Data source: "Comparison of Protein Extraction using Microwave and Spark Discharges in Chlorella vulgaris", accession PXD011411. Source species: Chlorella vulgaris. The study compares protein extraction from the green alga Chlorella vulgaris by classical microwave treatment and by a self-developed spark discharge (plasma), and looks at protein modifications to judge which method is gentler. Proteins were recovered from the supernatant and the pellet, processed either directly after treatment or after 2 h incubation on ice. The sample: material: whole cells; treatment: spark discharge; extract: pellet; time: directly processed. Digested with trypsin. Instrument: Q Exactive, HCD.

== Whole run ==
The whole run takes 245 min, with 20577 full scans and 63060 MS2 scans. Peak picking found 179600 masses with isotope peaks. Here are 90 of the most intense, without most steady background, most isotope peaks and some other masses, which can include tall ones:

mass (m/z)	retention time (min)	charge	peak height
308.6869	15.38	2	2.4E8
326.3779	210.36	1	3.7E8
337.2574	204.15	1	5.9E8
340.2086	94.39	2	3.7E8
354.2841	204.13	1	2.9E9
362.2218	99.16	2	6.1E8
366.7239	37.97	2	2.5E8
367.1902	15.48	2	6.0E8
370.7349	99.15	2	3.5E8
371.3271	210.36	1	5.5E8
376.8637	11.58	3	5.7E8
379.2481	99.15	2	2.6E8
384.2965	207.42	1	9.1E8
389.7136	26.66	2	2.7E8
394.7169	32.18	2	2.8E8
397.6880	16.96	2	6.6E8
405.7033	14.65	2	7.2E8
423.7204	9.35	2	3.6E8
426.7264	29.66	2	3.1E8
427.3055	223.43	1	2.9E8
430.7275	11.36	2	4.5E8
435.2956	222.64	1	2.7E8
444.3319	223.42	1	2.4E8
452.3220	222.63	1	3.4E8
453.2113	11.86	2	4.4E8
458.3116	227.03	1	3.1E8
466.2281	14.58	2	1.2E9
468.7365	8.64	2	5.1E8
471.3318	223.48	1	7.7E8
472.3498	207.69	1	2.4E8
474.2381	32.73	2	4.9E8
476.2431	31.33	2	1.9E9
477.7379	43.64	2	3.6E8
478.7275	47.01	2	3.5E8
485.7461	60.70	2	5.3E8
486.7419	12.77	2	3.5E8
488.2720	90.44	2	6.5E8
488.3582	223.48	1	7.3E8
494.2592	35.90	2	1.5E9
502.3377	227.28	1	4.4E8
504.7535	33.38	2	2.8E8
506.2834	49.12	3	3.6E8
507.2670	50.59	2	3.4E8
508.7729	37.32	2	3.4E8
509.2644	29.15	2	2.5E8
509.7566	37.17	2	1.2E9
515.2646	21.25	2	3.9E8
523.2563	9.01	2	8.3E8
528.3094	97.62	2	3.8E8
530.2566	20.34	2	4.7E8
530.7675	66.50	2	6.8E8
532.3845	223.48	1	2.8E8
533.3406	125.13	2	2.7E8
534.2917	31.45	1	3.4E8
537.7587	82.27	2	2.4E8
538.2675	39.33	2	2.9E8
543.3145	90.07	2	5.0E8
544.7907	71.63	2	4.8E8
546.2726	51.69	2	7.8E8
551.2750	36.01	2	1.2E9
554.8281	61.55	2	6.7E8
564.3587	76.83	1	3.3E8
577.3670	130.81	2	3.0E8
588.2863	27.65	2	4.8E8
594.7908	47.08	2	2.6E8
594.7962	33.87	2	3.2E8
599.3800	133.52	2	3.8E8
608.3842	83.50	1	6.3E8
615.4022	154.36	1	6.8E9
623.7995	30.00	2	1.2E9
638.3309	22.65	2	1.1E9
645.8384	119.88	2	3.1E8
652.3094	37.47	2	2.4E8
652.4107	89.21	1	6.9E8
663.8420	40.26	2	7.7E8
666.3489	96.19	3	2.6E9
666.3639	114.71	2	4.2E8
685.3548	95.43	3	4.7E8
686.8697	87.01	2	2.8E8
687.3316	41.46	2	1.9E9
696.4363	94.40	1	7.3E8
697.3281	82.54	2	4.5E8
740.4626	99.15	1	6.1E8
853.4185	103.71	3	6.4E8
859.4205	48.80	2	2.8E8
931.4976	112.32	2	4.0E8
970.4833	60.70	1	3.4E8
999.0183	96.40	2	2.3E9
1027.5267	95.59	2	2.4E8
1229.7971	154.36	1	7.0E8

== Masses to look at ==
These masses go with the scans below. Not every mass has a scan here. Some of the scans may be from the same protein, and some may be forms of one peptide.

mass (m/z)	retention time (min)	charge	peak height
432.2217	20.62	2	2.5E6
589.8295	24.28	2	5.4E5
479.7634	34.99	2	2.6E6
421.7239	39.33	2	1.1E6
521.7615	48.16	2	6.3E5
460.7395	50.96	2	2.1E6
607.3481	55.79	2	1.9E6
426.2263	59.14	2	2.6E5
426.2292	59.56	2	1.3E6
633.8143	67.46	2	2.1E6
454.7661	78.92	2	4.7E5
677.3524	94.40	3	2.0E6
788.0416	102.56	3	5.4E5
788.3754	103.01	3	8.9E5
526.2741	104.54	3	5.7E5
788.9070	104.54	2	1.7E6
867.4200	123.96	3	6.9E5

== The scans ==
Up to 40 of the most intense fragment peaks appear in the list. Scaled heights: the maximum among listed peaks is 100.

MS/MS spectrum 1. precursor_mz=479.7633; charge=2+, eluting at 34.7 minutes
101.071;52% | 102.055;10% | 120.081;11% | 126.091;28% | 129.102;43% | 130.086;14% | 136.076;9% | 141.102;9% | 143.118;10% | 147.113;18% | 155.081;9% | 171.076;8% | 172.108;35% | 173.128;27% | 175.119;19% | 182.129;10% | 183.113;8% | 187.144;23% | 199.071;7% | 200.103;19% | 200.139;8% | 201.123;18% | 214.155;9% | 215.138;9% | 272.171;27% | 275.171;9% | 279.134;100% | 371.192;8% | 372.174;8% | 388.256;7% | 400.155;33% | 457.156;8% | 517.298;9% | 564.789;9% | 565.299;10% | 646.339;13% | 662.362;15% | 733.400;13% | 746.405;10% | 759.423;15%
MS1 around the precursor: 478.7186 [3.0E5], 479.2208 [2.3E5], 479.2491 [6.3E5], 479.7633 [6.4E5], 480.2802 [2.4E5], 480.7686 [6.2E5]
Peaks accounted for:
y1 147.11
y5 517.30
y7 759.42
b2 200.10
y1-H2O 129.10
y1-NH3 130.09
a1 101.07
a2 172.11
IAEG internal 371.19
E immonium 102.06
Possible sequences:
#1 QAELIAEGK - 85%
#2 QALEIAEGK - 5%

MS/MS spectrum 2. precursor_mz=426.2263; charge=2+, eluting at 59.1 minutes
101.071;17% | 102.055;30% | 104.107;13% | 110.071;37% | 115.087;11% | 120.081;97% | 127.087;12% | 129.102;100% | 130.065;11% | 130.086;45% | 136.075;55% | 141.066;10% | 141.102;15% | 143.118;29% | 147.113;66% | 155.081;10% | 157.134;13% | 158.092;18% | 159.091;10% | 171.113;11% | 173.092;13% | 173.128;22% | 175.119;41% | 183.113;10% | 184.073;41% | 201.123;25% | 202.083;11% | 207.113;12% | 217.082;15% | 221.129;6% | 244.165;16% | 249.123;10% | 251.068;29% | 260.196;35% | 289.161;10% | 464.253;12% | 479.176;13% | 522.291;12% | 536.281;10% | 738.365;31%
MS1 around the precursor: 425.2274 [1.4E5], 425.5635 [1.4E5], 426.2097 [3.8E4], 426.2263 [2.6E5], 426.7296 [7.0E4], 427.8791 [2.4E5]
Peaks accounted for:
y1 147.11
y2 260.20
y4 522.29
y6 738.37
b2 201.12
y1-H2O 129.10
y1-NH3 130.09
b2-H2O 183.11
a2 173.13
SEFD internal 479.18
E immonium 102.06
F immonium 120.08
Possible sequences:
#1 LSEFDLK - 90%

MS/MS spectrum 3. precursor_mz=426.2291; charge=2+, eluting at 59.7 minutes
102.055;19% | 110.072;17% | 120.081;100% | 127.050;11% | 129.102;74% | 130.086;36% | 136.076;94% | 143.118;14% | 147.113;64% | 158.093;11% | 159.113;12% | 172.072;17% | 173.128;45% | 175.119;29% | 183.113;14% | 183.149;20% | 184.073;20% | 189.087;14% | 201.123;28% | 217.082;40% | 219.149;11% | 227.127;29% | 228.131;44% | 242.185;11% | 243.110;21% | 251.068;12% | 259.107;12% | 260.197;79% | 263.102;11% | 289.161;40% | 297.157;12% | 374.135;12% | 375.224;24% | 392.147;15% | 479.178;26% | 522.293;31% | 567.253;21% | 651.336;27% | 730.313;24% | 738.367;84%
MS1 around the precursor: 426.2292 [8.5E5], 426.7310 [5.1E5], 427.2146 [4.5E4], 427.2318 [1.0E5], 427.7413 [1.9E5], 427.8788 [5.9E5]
Same precursor as scan 2. The peaks in common include scan 2's b2, y1, y2, y4 and y6.
Peaks accounted for:
y1 147.11
y2 260.20
y3 375.22
y4 522.29
y5 651.34
y6 738.37
b2 201.12
y1-H2O 129.10
y1-NH3 130.09
y2-H2O 242.19
b2-H2O 183.11
a2 173.13
SE-CO internal 189.09
SE internal 217.08
FD internal 263.10
EFD-H2O internal 374.14
EFD internal 392.15
SEFD internal 479.18
E immonium 102.06
F immonium 120.08
Possible sequences:
#1 LSEFDLK - 99%

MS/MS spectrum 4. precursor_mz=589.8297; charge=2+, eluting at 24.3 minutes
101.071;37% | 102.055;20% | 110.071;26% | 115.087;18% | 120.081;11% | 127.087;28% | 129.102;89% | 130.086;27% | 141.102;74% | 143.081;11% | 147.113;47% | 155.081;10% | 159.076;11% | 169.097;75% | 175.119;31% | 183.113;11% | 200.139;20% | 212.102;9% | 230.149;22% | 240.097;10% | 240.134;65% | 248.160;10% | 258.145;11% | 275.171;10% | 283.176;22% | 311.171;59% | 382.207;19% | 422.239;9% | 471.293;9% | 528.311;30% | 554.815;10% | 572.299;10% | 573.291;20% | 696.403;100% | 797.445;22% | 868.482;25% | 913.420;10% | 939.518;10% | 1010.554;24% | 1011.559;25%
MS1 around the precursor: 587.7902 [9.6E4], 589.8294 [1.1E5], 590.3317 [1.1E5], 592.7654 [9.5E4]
Peaks accounted for:
y1 147.11
y2 275.17
y4 471.29
y5 528.31
y7 696.40
y8 797.45
y9 868.48
y10 939.52
y11 1010.55
b2 169.10
b3 240.13
b4 311.17
b5 382.21
y1-H2O 129.10
y1-NH3 130.09
y2-NH3 258.15
a2 141.10
a4 283.18
AA-CO internal 115.09
GP-CO internal 127.09
AA internal 143.08
GP internal 155.08
PAGPV internal 422.24
Q immonium 101.07
y11 isotope 1011.56
Possible sequences:
#1 APAAATPAGPVQK - 99%

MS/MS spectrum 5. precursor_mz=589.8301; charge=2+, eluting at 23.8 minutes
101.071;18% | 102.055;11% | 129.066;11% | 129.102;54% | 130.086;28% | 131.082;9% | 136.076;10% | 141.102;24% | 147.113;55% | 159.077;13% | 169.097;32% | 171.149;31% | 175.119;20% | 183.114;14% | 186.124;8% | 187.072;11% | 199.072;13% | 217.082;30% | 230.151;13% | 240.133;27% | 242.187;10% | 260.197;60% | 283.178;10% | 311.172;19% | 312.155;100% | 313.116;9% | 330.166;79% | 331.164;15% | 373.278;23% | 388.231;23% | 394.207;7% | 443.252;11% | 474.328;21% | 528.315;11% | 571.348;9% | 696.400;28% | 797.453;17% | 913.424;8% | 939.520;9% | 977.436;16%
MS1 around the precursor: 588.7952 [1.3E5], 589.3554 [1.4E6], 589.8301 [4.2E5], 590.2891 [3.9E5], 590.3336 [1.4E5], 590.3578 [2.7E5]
The same precursor as scan 4. Recurring here: scan 4's b2, b3, b4, y1, y5, y7, y8 and y10.
Peaks accounted for:
y1 147.11
y5 528.32
y7 696.40
y8 797.45
y10 939.52
b2 169.10
b3 240.13
b4 311.17
y1-H2O 129.10
y1-NH3 130.09
a2 141.10
a4 283.18
Q immonium 101.07
Possible sequences:
#1 APAAATPAGPVQK - 99%

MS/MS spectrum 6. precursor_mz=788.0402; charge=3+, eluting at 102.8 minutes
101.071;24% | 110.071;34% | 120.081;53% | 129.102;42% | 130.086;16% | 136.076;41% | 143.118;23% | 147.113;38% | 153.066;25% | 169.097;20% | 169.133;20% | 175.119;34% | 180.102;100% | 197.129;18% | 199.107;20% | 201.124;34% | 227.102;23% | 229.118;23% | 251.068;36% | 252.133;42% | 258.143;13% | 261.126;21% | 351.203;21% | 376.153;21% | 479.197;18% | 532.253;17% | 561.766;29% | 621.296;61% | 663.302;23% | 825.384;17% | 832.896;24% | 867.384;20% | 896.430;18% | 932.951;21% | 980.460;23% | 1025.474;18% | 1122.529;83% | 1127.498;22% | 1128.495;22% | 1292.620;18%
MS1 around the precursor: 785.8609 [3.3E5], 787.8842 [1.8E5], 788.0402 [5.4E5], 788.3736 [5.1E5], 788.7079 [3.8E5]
Peaks accounted for:
y1 147.11
y7 825.38
y8 896.43
y9 1025.47
y10 1122.53
y10++ 561.77
y12 1292.62
b2 261.13
b3 376.15
b8++ 479.20
b10 1127.50
y1-H2O 129.10
y1-NH3 130.09
y4-NH3++ 201.12
y5-H2O++ 258.14
b2-CH4SO 197.13
H immonium 110.07
Y immonium 136.08
b10 isotope 1128.50
Possible sequences:
#1 LM(ox)DIDSEHLGIPEAEYDATVK - 99%

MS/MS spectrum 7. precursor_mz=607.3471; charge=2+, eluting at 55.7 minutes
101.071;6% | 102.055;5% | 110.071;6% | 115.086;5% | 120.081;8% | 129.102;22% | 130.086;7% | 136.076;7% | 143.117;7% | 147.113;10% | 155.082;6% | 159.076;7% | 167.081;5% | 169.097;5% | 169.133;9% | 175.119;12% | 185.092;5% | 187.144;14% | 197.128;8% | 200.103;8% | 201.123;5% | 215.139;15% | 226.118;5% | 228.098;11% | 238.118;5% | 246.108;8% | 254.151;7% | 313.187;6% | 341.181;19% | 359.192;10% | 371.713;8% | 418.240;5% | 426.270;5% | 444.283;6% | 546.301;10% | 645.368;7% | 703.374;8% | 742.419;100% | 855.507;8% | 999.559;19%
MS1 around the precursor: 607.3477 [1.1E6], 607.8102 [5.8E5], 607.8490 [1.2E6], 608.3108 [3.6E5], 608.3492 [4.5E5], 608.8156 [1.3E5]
Peaks accounted for:
y1 175.12
y5 546.30
y6 645.37
y7 742.42
y7++ 371.71
y8 855.51
y10 999.56
b2 215.14
b4 359.19
b2-H2O 197.13
b3-H2O 254.15
b4-H2O 341.18
a2 187.14
TG internal 159.08
SL internal 201.12
TGS-H2O internal 228.10
TGS internal 246.11
Possible sequences:
#1 LTGSLPVASNVR - 99%

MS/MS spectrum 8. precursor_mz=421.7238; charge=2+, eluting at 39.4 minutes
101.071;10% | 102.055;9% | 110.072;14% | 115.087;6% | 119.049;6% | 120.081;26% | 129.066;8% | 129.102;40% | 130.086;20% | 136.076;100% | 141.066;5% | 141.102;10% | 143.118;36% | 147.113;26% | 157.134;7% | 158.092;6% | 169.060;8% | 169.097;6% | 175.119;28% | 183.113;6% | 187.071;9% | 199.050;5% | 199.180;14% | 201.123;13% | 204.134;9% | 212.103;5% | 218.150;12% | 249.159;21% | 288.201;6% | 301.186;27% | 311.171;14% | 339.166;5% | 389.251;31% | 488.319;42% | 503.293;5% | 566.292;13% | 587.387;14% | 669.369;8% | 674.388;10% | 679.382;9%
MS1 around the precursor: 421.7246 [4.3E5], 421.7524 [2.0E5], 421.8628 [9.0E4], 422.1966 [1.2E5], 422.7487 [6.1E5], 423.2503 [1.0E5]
Peaks accounted for:
y1 147.11
y2 218.15
y5 566.29
y6 679.38
y1-H2O 129.10
y1-NH3 130.09
y2-NH3 201.12
a2 249.16
F immonium 120.08
Y immonium 136.08
Possible sequences:
#1 YLNSFAK - 70%
#2 none of these - 30%

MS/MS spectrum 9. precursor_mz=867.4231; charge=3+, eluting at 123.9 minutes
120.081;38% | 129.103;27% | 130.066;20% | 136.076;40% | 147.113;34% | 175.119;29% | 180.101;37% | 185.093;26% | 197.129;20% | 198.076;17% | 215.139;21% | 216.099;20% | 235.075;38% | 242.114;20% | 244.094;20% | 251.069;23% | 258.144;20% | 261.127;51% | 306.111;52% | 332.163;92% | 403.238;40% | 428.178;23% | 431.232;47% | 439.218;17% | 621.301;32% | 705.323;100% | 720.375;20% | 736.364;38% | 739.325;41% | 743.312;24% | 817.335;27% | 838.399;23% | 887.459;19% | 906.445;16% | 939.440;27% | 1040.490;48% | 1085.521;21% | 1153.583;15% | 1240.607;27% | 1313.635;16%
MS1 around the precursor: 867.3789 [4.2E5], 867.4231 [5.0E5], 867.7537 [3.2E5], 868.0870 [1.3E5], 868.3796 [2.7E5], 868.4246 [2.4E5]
Peaks accounted for:
y1 147.11
y3 439.22
y6 739.33
y7 838.40
y8 939.44
y9 1040.49
y10 1153.58
y11 1240.61
y20++ 1085.52
b2 261.13
b3 332.16
b4 431.23
y1-H2O 129.10
y2-H2O 258.14
y2-NH3++ 130.07
b2-CH4SO 197.13
a4 403.24
LT internal 215.14
GAS internal 216.10
PGASD internal 428.18
Y immonium 136.08
Possible sequences:
#1 LM(ox)AVPGASDLM(ox)ELSLTTVNADYEK - 90%

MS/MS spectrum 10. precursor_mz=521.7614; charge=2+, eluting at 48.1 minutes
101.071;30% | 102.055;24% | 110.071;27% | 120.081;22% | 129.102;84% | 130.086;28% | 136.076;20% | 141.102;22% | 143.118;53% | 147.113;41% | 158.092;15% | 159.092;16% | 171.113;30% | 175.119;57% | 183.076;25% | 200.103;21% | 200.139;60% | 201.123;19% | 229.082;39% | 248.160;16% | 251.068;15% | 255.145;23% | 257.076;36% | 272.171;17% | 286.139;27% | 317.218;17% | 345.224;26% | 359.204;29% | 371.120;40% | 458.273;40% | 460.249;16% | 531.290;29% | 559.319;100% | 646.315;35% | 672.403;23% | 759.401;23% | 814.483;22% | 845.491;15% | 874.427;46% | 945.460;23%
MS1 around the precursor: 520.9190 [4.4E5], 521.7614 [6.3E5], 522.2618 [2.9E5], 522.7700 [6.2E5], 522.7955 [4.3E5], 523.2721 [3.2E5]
Peaks accounted for: -
Possible sequences: none found

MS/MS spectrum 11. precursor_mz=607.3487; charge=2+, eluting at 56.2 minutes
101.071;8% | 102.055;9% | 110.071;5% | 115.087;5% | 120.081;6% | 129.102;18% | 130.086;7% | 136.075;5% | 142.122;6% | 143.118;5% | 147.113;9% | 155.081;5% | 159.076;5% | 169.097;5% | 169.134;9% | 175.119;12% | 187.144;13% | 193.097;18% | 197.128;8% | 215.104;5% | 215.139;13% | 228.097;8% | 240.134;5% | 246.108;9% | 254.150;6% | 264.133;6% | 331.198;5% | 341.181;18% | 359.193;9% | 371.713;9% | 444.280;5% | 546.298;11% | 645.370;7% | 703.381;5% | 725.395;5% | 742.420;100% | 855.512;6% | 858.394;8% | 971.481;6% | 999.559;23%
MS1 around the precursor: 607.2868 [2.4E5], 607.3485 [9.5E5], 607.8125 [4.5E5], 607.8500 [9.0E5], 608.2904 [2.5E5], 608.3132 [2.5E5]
The same precursor as scan 7. Recurring here: scan 7's b4, y1, y5, y6, y7, y7++, y8 and y10.
Peaks accounted for:
y1 175.12
y5 546.30
y6 645.37
y7 742.42
y7++ 371.71
y8 855.51
y10 999.56
b2 215.14
b4 359.19
y7-NH3 725.40
b2-H2O 197.13
b3-H2O 254.15
b4-H2O 341.18
a2 187.14
a4 331.20
TG internal 159.08
TGS-H2O internal 228.10
TGS internal 246.11
Possible sequences:
#1 LTGSLPVASNVR - 99%

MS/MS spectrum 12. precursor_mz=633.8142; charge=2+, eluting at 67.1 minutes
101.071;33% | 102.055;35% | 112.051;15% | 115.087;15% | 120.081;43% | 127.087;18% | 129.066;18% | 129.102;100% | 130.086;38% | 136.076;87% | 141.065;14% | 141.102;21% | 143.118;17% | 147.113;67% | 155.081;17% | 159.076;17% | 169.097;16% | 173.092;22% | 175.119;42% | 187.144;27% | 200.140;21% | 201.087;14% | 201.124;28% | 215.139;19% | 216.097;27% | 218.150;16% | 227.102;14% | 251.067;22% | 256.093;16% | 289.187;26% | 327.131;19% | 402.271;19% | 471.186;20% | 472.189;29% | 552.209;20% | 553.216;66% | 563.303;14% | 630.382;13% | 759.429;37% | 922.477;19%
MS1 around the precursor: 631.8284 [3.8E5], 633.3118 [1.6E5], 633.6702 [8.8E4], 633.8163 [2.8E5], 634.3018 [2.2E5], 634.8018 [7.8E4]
Peaks accounted for:
y1 147.11
y2 218.15
y3 289.19
y4 402.27
y6 630.38
y7 759.43
y1-H2O 129.10
y1-NH3 130.09
y2-H2O 200.14
y2-NH3 201.12
b3-H2O 256.09
b4-H2O 327.13
a1 102.06
a2 159.08
GSA internal 216.10
Y immonium 136.08
Possible sequences:
#1 EGSAYEEVLAAK - 99%

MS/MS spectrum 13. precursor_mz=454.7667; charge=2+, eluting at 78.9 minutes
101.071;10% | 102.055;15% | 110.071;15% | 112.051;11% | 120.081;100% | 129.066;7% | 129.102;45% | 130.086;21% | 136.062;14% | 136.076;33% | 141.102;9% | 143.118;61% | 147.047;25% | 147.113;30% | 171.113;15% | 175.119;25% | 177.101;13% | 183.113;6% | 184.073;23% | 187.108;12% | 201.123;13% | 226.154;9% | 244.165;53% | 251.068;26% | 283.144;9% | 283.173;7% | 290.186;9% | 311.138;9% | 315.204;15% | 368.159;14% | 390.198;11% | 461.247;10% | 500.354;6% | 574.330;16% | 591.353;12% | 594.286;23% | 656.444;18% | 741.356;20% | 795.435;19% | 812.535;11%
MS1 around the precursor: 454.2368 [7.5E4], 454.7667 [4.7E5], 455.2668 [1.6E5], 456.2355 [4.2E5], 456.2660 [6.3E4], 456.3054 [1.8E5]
Peaks accounted for:
y1 147.11
y2 244.17
y3 315.20
y5 591.35
y7 795.44
b2 171.11
y1-H2O 129.10
y1-NH3 130.09
y2-H2O 226.15
y5-NH3 574.33
a2 143.12
a3 290.19
FY-CO internal 283.14
FY internal 311.14
GFY internal 368.16
F immonium 120.08
Y immonium 136.08
Possible sequences:
#1 LGFYLAPK - 99%

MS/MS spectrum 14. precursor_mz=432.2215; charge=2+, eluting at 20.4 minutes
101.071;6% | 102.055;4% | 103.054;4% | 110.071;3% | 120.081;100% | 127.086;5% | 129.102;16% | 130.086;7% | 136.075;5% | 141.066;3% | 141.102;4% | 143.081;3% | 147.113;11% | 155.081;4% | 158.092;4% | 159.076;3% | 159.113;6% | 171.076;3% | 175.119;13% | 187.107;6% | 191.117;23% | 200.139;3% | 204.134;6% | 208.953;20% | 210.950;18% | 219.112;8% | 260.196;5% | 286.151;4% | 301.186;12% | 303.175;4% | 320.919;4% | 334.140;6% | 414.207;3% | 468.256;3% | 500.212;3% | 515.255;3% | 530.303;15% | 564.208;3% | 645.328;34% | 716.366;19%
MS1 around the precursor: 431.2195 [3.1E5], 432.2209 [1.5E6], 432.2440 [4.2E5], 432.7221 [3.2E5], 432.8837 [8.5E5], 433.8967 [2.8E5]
Peaks accounted for:
y1 175.12
y2 303.18
y4 530.30
y5 645.33
y6 716.37
b2 219.11
b3 334.14
y1-NH3 158.09
y2-NH3 286.15
y3-NH3 414.21
a2 191.12
Q immonium 101.07
F immonium 120.08
Possible sequences:
#1 FADVQQR - 98%

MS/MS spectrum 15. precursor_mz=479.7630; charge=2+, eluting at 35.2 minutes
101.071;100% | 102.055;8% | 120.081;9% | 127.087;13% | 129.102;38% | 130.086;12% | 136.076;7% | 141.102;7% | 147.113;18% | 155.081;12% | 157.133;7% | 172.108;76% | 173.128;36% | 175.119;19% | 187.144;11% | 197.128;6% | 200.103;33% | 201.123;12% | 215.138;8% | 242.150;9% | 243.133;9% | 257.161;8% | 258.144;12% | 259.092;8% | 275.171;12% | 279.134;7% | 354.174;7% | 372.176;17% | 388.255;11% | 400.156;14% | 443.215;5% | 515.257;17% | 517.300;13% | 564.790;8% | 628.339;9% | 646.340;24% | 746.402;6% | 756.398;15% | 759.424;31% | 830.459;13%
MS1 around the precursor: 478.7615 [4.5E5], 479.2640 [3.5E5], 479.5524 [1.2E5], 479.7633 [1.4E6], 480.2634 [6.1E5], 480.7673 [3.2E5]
Same precursor as scan 1. Recurring here: scan 1's b2, y1, y5 and y7.
Peaks accounted for:
y1 147.11
y5 517.30
y7 759.42
y8 830.46
b2 200.10
y1-H2O 129.10
y1-NH3 130.09
a1 101.07
a2 172.11
EL-CO internal 215.14
EL internal 243.13
E immonium 102.06
Possible sequences:
#1 QAELIAEGK - 70%
#2 QAELIEAGK - 20%
#3 QALEIAEGK - 10%

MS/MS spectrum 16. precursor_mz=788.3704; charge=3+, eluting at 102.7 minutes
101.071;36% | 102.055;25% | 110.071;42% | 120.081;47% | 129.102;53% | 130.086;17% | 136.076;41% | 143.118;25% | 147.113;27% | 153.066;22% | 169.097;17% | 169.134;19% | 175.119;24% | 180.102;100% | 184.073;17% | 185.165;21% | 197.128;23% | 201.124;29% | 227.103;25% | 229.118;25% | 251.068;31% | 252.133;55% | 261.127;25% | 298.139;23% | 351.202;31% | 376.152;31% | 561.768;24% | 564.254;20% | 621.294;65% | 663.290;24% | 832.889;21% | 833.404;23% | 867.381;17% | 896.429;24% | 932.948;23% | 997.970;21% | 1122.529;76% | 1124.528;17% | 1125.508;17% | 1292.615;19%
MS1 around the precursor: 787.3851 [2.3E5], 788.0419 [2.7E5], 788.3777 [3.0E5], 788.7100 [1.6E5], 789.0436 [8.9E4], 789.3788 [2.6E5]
Peaks accounted for:
y1 147.11
y8 896.43
y10 1122.53
y10++ 561.77
b2 261.13
b3 376.15
b10++ 564.25
y1-H2O 129.10
y1-NH3 130.09
y4-NH3++ 201.12
b2-CH4SO 197.13
PEA internal 298.14
E immonium 102.06
H immonium 110.07
Y immonium 136.08
Possible sequences:
#1 LM(ox)DIDSEHLGIPEAEYDATVK isolated at M+1 - 85%
#2 none of these - 15%

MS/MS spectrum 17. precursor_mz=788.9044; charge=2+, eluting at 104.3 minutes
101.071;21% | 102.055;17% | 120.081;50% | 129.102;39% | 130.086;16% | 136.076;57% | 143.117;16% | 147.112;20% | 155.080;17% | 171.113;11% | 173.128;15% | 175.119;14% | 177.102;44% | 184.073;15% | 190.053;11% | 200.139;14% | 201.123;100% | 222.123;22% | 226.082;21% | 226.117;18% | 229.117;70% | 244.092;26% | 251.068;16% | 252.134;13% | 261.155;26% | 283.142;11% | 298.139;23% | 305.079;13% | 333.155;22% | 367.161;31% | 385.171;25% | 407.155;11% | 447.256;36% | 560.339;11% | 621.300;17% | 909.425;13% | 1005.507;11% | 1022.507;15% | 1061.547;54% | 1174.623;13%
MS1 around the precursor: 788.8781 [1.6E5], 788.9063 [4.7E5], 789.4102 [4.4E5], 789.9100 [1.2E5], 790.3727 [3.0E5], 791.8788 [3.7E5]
Peaks accounted for:
y1 147.11
y2 261.16
y4 447.26
y5 560.34
y10 1061.55
y11 1174.62
b2 229.12
y1-H2O 129.10
y1-NH3 130.09
b3-H2O 298.14
b4-H2O 385.17
a2 201.12
E immonium 102.06
Possible sequences:
#1 DLSSIGDTVEISVNK - 99%

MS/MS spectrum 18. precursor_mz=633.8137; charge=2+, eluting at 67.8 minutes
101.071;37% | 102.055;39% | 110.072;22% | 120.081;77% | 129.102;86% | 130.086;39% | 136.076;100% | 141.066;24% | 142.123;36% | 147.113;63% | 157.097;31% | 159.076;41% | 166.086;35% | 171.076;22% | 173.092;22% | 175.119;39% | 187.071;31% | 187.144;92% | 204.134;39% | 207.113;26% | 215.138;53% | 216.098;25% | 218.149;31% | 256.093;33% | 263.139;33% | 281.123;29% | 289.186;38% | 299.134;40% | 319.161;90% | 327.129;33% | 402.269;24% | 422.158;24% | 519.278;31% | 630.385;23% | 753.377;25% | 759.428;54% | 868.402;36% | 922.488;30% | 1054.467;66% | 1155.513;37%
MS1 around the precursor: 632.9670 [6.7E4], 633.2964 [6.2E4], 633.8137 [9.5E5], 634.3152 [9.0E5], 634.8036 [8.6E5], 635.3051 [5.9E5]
Same precursor as scan 12. The peaks in common include scan 12's y1, y2, y3, y4, y6 and y7.
Peaks accounted for:
y1 147.11
y2 218.15
y3 289.19
y4 402.27
y6 630.39
y7 759.43
y8 922.49
b2 187.07
y1-H2O 129.10
y1-NH3 130.09
b3-H2O 256.09
b4-H2O 327.13
a1 102.06
a2 159.08
GSA internal 216.10
YEE internal 422.16
Y immonium 136.08
Possible sequences:
#1 EGSAYEEVLAAK - 99%

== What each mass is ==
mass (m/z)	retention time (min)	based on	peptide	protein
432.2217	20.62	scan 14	FADVQQR	Uncharacterized protein (A0A9D4Z075)
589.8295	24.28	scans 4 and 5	APAAATPAGPVQK	Uncharacterized protein (A0A9D4Z075)
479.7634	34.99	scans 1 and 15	QAELIAEGK	Uncharacterized protein (A0A9D4TRB9)
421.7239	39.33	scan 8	YLNSFAK (uncertain)	DNA sliding clamp PCNA (A0A9D4TGG8), if the peptide is right
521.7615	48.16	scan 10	unassigned	-
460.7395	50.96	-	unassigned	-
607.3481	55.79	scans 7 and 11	LTGSLPVASNVR	Uncharacterized protein (A0A9D4Z075)
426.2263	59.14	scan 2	LSEFDLK	DNA sliding clamp PCNA (A0A9D4TGG8)
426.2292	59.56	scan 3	LSEFDLK	DNA sliding clamp PCNA (A0A9D4TGG8)
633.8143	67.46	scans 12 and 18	EGSAYEEVLAAK	Uncharacterized protein (A0A9D4Z075)
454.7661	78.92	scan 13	LGFYLAPK	DNA sliding clamp PCNA (A0A9D4TGG8)
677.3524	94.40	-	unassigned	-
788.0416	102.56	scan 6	LM(ox)DIDSEHLGIPEAEYDATVK	DNA sliding clamp PCNA (A0A9D4TGG8)
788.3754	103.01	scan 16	LM(ox)DIDSEHLGIPEAEYDATVK isolated at M+1	DNA sliding clamp PCNA (A0A9D4TGG8)
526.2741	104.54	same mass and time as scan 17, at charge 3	DLSSIGDTVEISVNK	DNA sliding clamp PCNA (A0A9D4TGG8)
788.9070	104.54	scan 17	DLSSIGDTVEISVNK	DNA sliding clamp PCNA (A0A9D4TGG8)
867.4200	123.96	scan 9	LM(ox)AVPGASDLM(ox)ELSLTTVNADYEK	Uncharacterized protein (A0A9D4TRB9)

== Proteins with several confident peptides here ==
- Scans 1 and 9: 2 peptides of Uncharacterized protein (D9Q98_004159, A0A9D4TRB9). These scans cover residues 92-115 and 323-331 of its 638 residues. Scan 15 may belong here too.
- Scans 2, 3, 6, 13, 16 and 17: 4 peptides of DNA sliding clamp PCNA (D9Q98_008292, A0A9D4TGG8). These scans cover residues 111-138, 150-164 and 247-254 of its 262 residues. Scan 8 may belong here too.
- Scans 4, 5, 7, 11, 12, 14 and 18: 4 peptides of Uncharacterized protein (D9Q98_002929, A0A9D4Z075). These scans cover residues 63-74, 107-125 and 128-140 of its 277 residues.